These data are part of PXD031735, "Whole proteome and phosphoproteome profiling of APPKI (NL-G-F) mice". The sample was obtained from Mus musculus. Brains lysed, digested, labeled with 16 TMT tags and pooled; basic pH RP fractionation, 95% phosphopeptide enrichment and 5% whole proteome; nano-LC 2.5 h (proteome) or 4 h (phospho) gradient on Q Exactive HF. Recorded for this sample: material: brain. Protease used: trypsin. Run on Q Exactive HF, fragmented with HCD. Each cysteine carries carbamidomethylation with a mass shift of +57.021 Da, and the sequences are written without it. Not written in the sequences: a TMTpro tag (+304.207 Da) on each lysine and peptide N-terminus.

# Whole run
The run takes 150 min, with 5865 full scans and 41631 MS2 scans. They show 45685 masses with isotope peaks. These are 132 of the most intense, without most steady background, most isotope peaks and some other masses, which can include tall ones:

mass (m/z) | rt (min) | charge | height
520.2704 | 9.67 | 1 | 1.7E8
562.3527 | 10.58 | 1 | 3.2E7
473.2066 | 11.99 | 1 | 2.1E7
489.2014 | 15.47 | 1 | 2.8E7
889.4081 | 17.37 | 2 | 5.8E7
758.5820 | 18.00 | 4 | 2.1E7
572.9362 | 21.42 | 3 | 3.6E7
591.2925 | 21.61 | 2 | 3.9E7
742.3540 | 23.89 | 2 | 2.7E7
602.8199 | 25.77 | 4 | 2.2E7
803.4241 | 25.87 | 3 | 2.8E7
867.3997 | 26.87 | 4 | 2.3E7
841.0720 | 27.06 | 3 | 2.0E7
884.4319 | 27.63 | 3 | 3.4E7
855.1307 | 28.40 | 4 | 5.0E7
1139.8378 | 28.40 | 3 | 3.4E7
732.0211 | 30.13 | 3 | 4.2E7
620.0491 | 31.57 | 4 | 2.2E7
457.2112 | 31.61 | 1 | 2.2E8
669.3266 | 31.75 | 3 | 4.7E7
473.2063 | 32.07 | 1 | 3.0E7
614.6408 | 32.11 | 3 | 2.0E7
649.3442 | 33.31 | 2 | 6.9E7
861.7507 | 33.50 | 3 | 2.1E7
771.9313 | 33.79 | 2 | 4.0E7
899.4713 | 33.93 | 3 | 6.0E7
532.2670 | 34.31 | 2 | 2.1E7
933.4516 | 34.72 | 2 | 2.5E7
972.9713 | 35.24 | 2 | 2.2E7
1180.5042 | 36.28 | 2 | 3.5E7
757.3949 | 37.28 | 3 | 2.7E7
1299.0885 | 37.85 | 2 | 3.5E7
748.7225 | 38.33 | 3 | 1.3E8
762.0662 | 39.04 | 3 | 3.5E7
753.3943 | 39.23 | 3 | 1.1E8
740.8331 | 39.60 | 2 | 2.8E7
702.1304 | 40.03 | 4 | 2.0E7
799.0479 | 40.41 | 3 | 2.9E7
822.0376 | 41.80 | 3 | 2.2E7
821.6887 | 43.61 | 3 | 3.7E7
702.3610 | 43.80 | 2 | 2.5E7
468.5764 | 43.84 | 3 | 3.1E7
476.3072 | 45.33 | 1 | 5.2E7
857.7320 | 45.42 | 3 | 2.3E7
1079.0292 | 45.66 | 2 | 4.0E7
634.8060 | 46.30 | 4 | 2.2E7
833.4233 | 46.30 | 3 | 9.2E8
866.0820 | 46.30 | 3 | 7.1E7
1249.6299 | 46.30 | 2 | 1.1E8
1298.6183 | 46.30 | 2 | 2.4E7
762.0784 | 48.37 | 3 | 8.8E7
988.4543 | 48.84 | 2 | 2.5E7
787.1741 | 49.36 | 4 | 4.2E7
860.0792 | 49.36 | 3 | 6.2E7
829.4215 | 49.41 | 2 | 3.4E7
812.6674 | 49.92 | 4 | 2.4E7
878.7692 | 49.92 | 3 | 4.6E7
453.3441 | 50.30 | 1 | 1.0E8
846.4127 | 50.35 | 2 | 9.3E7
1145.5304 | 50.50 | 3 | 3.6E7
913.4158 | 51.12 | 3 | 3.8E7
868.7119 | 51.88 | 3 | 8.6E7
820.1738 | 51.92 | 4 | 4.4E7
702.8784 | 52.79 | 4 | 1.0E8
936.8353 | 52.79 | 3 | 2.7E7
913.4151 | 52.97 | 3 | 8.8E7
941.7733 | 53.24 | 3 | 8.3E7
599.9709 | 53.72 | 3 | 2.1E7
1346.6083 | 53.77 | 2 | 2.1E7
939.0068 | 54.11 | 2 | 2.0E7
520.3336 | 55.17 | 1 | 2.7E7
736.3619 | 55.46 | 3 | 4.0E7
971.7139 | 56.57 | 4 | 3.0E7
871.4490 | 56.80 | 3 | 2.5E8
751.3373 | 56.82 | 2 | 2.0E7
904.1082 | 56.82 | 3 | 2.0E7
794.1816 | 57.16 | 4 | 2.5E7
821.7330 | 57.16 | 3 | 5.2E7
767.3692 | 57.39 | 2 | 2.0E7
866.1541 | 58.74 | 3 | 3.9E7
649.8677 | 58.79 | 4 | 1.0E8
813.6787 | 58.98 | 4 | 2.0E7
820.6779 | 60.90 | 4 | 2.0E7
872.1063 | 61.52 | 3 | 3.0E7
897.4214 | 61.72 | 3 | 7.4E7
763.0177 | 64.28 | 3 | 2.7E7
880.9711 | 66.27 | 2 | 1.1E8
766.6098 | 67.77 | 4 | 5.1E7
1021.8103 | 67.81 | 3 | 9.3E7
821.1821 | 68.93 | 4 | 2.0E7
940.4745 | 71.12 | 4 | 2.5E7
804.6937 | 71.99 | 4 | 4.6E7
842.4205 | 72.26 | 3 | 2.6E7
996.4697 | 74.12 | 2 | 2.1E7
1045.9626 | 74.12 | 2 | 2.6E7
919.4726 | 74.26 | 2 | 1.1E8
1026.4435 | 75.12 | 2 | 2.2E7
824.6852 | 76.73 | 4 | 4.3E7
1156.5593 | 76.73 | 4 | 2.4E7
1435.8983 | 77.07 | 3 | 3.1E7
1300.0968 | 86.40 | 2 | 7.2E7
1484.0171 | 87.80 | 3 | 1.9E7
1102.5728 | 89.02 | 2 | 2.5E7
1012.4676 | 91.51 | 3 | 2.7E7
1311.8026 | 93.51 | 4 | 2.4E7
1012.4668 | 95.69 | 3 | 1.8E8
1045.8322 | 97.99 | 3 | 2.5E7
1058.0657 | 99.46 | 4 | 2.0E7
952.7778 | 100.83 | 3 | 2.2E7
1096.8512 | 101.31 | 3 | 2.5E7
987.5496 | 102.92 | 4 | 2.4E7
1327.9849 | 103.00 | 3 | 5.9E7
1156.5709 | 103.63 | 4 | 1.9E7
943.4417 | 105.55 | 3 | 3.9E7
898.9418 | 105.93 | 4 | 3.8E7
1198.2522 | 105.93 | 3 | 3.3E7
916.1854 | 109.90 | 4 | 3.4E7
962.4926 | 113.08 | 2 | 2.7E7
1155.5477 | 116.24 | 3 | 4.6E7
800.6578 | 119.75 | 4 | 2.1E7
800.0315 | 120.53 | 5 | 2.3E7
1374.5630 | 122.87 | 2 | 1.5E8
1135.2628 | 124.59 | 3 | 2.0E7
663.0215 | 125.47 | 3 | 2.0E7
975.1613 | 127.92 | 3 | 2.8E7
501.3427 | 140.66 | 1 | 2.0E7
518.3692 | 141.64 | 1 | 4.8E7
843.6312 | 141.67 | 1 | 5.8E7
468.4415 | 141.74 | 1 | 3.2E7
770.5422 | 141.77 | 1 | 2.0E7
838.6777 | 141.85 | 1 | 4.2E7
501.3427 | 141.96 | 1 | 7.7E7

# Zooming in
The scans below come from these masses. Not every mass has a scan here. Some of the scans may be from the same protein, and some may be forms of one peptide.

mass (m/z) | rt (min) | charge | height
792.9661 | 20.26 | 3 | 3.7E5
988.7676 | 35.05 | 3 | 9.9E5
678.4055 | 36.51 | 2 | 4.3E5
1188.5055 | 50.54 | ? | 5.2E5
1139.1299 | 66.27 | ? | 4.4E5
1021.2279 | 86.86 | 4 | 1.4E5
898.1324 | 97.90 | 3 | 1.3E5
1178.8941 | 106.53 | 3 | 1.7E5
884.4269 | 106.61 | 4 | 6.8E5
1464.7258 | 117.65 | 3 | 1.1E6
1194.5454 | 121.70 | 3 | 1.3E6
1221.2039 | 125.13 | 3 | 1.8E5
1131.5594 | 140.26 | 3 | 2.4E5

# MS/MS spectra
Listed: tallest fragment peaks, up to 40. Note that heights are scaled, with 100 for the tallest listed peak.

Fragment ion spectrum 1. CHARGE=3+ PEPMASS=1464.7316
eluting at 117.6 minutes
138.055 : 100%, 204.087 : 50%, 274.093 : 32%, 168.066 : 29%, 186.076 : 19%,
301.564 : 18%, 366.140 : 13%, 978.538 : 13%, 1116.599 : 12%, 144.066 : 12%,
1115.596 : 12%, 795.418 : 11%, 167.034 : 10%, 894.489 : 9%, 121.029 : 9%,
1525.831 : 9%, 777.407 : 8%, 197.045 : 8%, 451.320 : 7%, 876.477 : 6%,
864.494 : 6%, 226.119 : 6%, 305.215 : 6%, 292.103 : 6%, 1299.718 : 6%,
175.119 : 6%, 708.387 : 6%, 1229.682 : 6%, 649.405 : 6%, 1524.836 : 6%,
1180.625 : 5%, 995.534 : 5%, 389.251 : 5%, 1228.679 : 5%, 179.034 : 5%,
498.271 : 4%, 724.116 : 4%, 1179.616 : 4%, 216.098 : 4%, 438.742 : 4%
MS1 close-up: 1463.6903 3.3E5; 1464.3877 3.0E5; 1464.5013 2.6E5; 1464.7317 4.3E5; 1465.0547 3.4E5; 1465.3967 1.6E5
Matches:
1. TNTSSVTTTITQATATANTANTENS(ph)PQALHNSQFLLTR with an M+2 precursor (prob. 35%)
2. TNTSSVTTT(ph)ITQATATANTANTENSPQALHNSQFLLTR with an M+2 precursor (prob. 10%)
3. TNTSSVTT(ph)TITQATATANTANTENSPQALHNSQFLLTR with an M+2 precursor (prob. 10%)
4. TNTSSVTTTIT(ph)QATATANTANTENSPQALHNSQFLLTR with an M+2 precursor (prob. 5%)
Annotation for the first candidate:
978.538,y8+
1116.599,y9+ isotope
1115.596,y9+
795.418,b5+
894.489,b6+
1525.831,y13+ isotope
777.407,b5-H2O+
876.477,b6-H2O+
864.494,y7+
305.215,cleaved tag
1299.718,y11+
175.119,y1+
708.387,b4+
1229.682,y10+ isotope
649.405,y5+
1524.836,y13+
1180.625,b9-H2O+ isotope
995.534,b7+
389.251,y3+
1228.679,y10+
1179.616,b9-H2O+

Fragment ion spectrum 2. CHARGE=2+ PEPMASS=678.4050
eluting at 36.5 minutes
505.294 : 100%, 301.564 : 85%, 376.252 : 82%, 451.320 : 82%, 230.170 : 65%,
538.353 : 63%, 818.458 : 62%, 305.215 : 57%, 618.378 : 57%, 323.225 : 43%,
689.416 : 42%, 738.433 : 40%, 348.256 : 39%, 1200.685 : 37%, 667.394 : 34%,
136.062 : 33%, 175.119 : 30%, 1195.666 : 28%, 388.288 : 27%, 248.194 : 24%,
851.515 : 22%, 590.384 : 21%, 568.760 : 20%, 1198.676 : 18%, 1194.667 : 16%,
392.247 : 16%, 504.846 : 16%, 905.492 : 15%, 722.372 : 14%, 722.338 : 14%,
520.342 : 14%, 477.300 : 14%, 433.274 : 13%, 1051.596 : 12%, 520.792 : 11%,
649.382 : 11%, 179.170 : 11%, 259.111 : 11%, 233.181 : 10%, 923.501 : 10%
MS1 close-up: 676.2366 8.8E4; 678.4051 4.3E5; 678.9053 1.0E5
Matches:
1. AELAESK (prob. 50%)
2. AEIAESK (prob. 50%)
Annotation for the first candidate:
505.294,b2+
376.252,b1+
451.320,y1+
538.353,y2+
818.458,b5+
305.215,cleaved tag
618.378,b3+
689.416,b4+
738.433,y4+
348.256,a1+
667.394,y3+
851.515,y5+
590.384,a3+
905.492,b6+
520.342,y2-H2O+
477.300,a2+
649.382,y3-H2O+

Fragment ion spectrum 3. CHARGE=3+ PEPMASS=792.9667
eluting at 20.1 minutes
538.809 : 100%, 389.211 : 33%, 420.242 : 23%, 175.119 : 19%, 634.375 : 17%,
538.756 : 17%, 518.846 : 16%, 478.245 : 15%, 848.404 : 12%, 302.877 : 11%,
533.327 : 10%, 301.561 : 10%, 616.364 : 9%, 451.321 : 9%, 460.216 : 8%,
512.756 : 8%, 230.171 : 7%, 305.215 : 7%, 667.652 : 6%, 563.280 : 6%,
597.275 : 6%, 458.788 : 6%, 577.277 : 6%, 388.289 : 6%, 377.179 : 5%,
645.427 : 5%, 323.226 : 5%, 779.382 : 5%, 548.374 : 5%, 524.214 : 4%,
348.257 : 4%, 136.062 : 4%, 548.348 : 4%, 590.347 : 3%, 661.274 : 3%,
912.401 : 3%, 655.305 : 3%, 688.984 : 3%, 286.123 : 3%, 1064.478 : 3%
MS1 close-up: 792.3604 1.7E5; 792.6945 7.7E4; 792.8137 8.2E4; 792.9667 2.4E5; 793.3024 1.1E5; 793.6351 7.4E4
Matches:
1. DLTHS(ph)DSES(ph)S(ph)LHM(ox)SDR (prob. 35%)
2. DLTHS(ph)DS(ph)ES(ph)SLHM(ox)SDR (prob. 25%)
3. DLTHS(ph)DS(ph)ESS(ph)LHM(ox)SDR (prob. 25%)
Annotation for the first candidate:
420.242,b1+
175.119,y1+
634.375,b3+
478.245,b6-H3PO4++
533.327,b2+
616.364,b3-H2O+
460.216,y4-CH4SO+
305.215,cleaved tag
597.275,y5-CH4SO+
377.179,y3+
524.214,y4+
661.274,y5+

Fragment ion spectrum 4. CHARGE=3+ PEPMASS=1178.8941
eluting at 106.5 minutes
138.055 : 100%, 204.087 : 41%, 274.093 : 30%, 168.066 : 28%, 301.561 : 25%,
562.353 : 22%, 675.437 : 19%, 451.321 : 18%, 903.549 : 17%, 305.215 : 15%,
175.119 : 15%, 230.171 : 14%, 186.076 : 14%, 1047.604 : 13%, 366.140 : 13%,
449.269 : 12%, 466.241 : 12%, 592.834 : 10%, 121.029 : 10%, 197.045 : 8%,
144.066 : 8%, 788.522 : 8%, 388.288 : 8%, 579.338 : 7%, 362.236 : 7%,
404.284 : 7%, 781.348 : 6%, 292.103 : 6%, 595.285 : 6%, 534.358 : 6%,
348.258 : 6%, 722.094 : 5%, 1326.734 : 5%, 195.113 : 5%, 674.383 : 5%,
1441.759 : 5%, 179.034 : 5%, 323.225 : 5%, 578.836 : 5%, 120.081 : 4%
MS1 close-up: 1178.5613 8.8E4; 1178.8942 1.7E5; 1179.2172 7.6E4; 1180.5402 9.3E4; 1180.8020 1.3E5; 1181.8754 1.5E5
Matches:
1. GSIILDSGHLS(ph)TASSS(ph)DDLKGEEGSFR with an M+1 precursor (prob. 15%)
2. GSIILDSGHLS(ph)TASS(ph)SDDLKGEEGSFR with an M+1 precursor (prob. 10%)
3. GSIILDSGHLSTASS(ph)S(ph)DDLKGEEGSFR with an M+1 precursor (prob. 10%)
4. GSIILDSGHLS(ph)TAS(ph)SSDDLKGEEGSFR with an M+1 precursor (prob. 10%)
Annotation for the first candidate:
562.353,b3+
675.437,b4+
903.549,b6+
305.215,cleaved tag
175.119,y1+
1047.604,b8+
449.269,b2+
466.241,y4+
592.834,b9++
788.522,b5+
362.236,b1+
781.348,y7+
595.285,y5+
534.358,a3+
1326.734,y9+
1441.759,y10+
120.081,immonium F

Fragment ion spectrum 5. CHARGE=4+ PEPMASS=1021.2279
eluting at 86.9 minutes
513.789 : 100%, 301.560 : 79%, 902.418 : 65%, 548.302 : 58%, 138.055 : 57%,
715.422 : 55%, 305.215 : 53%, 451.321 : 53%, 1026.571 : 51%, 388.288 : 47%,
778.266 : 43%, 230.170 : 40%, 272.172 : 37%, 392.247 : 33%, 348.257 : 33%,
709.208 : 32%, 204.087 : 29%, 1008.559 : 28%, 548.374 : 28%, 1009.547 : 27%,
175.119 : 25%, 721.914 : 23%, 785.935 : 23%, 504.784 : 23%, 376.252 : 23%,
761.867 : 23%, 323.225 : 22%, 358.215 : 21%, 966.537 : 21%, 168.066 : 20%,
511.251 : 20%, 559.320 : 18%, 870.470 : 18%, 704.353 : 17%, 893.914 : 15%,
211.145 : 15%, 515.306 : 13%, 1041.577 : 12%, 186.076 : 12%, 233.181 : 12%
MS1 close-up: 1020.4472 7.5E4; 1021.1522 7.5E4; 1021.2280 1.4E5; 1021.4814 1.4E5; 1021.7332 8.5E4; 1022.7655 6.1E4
Matches:
1. SSS(ph)PTSHWKPLAPDPS(ph)DDEHDPVDSISRPR with an M+1 precursor (prob. 60%)
2. SS(ph)SPTSHWKPLAPDPS(ph)DDEHDPVDSISRPR with an M+1 precursor (prob. 15%)
3. SSS(ph)PTS(ph)HWKPLAPDPSDDEHDPVDSISRPR with an M+1 precursor (prob. 5%)
Annotation for the first candidate:
513.789,y9++
902.418,y16-H3PO4++
548.302,b3-H3PO4+
715.422,y6+
305.215,cleaved tag
1026.571,y9+
272.172,y2+
392.247,b1+
1008.559,y9-H2O+
1009.547,y9-NH3+
175.119,y1+
504.784,y9-H2O++
761.867,y13++
358.215,y6++
704.353,y12++
211.145,internal PL
515.306,y4+
1041.577,b14-H3PO4++

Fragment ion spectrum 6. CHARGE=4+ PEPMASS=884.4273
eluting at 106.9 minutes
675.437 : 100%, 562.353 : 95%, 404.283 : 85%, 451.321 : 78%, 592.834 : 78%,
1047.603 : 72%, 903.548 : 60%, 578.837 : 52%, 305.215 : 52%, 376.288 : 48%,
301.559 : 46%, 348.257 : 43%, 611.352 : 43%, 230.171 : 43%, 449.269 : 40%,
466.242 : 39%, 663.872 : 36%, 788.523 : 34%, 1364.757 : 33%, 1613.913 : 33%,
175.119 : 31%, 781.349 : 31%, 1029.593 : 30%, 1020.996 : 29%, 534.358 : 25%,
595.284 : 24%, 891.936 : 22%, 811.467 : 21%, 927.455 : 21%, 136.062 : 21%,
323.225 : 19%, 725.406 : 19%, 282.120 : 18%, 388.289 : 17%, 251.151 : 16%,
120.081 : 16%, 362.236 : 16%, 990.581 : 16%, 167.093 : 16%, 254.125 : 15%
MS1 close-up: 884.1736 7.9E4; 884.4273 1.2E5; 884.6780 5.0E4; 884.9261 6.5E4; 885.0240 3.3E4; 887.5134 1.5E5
Matches:
1. GSIILDSGHLS(ph)TAS(ph)SSDDLKGEEGSFR with an M+1 precursor (prob. 10%)
2. GSIILDSGHLS(ph)TASS(ph)SDDLKGEEGSFR with an M+1 precursor (prob. 10%)
3. GSIILDSGHLS(ph)TASSS(ph)DDLKGEEGSFR with an M+1 precursor (prob. 10%)
4. GSIILDSGHLSTAS(ph)S(ph)SDDLKGEEGSFR with an M+1 precursor (prob. 10%)
Annotation for the first candidate:
675.437,b4+
562.353,b3+
592.834,b9++
1047.603,b8+
903.548,b6+
305.215,cleaved tag
449.269,b2+
466.242,y4+
663.872,y9++
788.523,b5+
175.119,y1+
781.349,y7+
1029.593,b8-H2O+
534.358,a3+
595.284,y5+
282.120,internal SGH
251.151,internal HL
120.081,immonium F
362.236,b1+
990.581,b7+

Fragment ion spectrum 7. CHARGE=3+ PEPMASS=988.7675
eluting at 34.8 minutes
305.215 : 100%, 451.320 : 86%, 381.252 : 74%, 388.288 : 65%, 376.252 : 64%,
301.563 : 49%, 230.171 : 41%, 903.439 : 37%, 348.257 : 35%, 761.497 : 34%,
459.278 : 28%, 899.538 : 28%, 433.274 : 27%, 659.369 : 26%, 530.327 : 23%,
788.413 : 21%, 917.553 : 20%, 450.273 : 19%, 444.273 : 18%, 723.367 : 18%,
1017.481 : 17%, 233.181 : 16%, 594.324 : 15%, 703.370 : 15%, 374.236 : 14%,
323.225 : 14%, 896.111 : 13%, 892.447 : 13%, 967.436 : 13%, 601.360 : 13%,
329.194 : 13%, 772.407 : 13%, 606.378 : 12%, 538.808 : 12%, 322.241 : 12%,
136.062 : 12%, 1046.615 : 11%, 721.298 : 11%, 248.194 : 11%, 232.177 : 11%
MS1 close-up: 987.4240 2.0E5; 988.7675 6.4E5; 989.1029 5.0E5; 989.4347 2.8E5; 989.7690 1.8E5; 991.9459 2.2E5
Matches:
1. AM(ox)AEEDNGS(ph)IGEETDSS(ph)PGRK (prob. 55%)
2. AM(ox)AEEDNGSIGEET(ph)DSS(ph)PGRK (prob. 25%)
3. AM(ox)AEEDNGS(ph)IGEETDS(ph)SPGRK (prob. 10%)
Annotation for the first candidate:
305.215,cleaved tag
451.320,y1+
381.252,y4++
376.252,b1+
903.439,b6-CH4SO+
348.257,a1+
761.497,y4+
459.278,y6-H3PO4++
659.369,b4-CH4SO+
530.327,b3-CH4SO+
788.413,b5-CH4SO+
917.553,y6-H3PO4+
723.367,b4+
1017.481,b7-CH4SO+
594.324,b3+
967.436,b6+

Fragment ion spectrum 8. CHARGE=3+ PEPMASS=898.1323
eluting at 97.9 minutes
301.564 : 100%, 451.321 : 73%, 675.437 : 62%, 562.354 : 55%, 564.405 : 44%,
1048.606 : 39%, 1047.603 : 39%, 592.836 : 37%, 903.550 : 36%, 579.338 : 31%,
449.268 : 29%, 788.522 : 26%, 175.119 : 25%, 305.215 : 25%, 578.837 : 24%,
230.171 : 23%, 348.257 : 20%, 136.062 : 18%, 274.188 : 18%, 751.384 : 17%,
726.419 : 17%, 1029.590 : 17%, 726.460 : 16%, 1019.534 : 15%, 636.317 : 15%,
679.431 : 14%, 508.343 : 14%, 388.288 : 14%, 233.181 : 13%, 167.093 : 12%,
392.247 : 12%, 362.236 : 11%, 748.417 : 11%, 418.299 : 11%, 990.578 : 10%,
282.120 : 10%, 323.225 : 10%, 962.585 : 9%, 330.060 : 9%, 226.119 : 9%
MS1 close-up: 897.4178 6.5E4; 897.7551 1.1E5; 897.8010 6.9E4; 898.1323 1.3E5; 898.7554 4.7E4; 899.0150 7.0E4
Matches:
1. GSIILDSGHLSTASS(ph)SDDLK with an M+1 precursor (prob. 30%)
2. GSIILDSGHLSTASSS(ph)DDLK with an M+1 precursor (prob. 25%)
3. GSIILDSGHLSTAS(ph)SSDDLK with an M+1 precursor (prob. 25%)
4. GSIILDSGHLST(ph)ASSSDDLK with an M+1 precursor (prob. 10%)
Annotation for the first candidate:
451.321,y1+
675.437,b4+
562.354,b3+
564.405,y2+
1048.606,b8+ isotope
1047.603,b8+
592.836,b9++
903.550,b6+
449.268,b2+
788.522,b5+
305.215,cleaved tag
1029.590,b8-H2O+
679.431,y3+
362.236,b1+
990.578,b7+
282.120,internal SGH
962.585,a7+

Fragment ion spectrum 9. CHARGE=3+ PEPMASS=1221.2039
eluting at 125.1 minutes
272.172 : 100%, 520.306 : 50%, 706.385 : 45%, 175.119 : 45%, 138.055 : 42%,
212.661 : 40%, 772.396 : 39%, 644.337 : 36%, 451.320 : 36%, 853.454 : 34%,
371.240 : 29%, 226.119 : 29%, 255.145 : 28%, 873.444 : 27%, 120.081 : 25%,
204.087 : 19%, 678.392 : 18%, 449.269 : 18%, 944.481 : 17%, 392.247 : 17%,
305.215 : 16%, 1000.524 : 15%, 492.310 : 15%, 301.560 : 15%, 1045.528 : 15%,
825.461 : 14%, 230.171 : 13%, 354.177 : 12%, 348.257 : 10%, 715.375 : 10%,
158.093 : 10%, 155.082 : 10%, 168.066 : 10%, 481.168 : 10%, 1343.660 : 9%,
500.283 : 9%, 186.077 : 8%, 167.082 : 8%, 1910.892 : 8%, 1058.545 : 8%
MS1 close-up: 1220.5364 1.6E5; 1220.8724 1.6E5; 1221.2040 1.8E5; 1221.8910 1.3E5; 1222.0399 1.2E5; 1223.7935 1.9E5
Matches:
1. SGAWFFGS(ph)GPQQPSQDGTLS(ph)DTATGAGSEVPR with an M+2 precursor (prob. 30%)
2. SGAWFFGS(ph)GPQQPS(ph)QDGTLSDTATGAGSEVPR with an M+2 precursor (prob. 25%)
3. SGAWFFGS(ph)GPQQPSQDGT(ph)LSDTATGAGSEVPR with an M+2 precursor (prob. 15%)
4. SGAWFFGSGPQQPS(ph)QDGTLS(ph)DTATGAGSEVPR with an M+2 precursor (prob. 10%)
Annotation for the first candidate:
272.172,y2+
520.306,b3+
706.385,b4+
175.119,y1+
772.396,y8+
644.337,y6+
853.454,b5+
371.240,y3+
226.119,internal PQ
255.145,y2-NH3+
873.444,y9+
120.081,immonium F
678.392,a4+
449.269,b2+
944.481,y10+
392.247,b1+
305.215,cleaved tag
1000.524,b6+
492.310,a3+
1045.528,y11+
825.461,a5+
354.177,internal PQQ
715.375,y7+
158.093,y1-NH3+
155.082,internal GP
500.283,y4+

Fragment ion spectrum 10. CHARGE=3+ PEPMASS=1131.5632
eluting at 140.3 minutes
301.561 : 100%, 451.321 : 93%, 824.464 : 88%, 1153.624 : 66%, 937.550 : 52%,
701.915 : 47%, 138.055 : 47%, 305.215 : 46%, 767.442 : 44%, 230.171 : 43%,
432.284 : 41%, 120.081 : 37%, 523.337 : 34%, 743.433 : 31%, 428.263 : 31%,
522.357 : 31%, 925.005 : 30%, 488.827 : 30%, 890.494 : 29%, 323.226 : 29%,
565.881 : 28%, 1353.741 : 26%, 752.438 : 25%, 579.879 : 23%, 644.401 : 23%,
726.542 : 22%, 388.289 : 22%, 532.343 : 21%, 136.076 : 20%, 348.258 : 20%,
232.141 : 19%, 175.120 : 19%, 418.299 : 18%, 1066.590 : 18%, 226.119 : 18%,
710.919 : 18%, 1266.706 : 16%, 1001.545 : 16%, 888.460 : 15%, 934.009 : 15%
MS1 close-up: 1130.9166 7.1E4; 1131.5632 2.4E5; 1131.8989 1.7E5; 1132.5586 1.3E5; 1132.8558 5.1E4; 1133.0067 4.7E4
Matches:
1. KGS(ph)LSIEDTFESIS(ph)ELGPLELM(ox)GR (prob. 40%)
2. KGS(ph)LSIEDTFES(ph)ISELGPLELM(ox)GR (prob. 30%)
3. KGS(ph)LSIEDT(ph)FESISELGPLELM(ox)GR (prob. 15%)
Annotation for the first candidate:
824.464,y8-CH4SO+
937.550,y9-CH4SO+
305.215,cleaved tag
767.442,y7-CH4SO+
432.284,b3-H3PO4++
120.081,immonium F
428.263,y4-CH4SO+
488.827,b4-H3PO4++
532.343,b5-H3PO4++
232.141,y2+
175.120,y1+
1066.590,y10-CH4SO+
710.919,b8-H3PO4++
1001.545,y9+
888.460,y8+

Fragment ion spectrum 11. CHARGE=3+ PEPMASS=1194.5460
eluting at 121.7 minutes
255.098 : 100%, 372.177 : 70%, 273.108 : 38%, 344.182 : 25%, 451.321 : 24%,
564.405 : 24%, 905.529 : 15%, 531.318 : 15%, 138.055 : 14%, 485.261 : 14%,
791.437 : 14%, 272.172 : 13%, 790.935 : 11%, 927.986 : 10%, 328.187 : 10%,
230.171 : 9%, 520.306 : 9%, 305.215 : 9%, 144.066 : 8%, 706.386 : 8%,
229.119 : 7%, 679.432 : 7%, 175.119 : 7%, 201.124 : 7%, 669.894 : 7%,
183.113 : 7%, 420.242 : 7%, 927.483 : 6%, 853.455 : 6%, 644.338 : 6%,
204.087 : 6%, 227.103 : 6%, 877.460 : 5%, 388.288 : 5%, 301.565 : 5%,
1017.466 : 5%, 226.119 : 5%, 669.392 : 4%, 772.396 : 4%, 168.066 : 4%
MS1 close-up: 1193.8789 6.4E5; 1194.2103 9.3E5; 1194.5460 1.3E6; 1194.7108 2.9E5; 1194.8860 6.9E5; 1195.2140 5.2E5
Matches:
1. SGAWFFGS(ph)GPQ(deam)QPSQDGTLSDTATGAGSEVPR with an M+1 precursor (prob. 15%)
2. SGAWFFGS(ph)GPQQPSQ(deam)DGTLSDTATGAGSEVPR with an M+1 precursor (prob. 15%)
3. SGAWFFGS(ph)GPQQ(deam)PSQDGTLSDTATGAGSEVPR with an M+1 precursor (prob. 10%)
4. SGAWFFGS(ph)GPQQPSQDGTLSDTATGAGSEVPR with an M+2 precursor (prob. 5%)
Annotation for the first candidate:
272.172,y2+
520.306,b3+
305.215,cleaved tag
706.386,b4+
175.119,y1+
853.455,b5+
644.338,y6+
772.396,y8+

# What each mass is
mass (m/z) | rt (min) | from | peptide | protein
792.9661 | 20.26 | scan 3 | DLTHS(ph)DSES(ph)S(ph)LHM(ox)SDR (site uncertain) | Stim1
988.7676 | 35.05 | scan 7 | AM(ox)AEEDNGS(ph)IGEETDSS(ph)PGRK (site uncertain) | Stim1
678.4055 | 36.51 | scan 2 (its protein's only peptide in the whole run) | AELAESK (I or L uncertain) | Tpm3 (or a close relative) (rests on one peptide)
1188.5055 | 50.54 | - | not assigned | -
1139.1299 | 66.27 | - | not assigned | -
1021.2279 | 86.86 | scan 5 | SSS(ph)PTSHWKPLAPDPS(ph)DDEHDPVDSISRPR with an M+1 precursor (uncertain) | Myo18a, if the peptide is right
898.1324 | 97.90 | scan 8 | GSIILDSGHLSTASS(ph)SDDLK with an M+1 precursor (site uncertain) | Myo18a
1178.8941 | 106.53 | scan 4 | GSIILDSGHLS(ph)TASSS(ph)DDLKGEEGSFR with an M+1 precursor (only a guess) | Myo18a, if the peptide is right
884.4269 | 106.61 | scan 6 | GSIILDSGHLS(ph)TAS(ph)SSDDLKGEEGSFR with an M+1 precursor (only a guess) | Myo18a, if the peptide is right
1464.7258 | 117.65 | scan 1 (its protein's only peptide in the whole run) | TNTSSVTTTITQATATANTANTENS(ph)PQALHNSQFLLTR with an M+2 precursor (only a guess) | Kcmf1, if the peptide is right (rests on one peptide)
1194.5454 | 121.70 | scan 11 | SGAWFFGS(ph)GPQ(deam)QPSQDGTLSDTATGAGSEVPR with an M+1 precursor (only a guess) | Rims1, if the peptide is right
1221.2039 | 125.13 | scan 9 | SGAWFFGS(ph)GPQQPSQDGTLS(ph)DTATGAGSEVPR with an M+2 precursor (only a guess) | Rims1, if the peptide is right
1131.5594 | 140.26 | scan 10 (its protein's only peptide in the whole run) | KGS(ph)LSIEDTFESIS(ph)ELGPLELM(ox)GR (site uncertain) | Syt12 (rests on one peptide)

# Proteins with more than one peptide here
- Scans 3 and 7: 2 peptides of Stromal interaction molecule 1 (Stim1, P70302). These scans cover residues 515-530 and 652-672 of its 685 residues.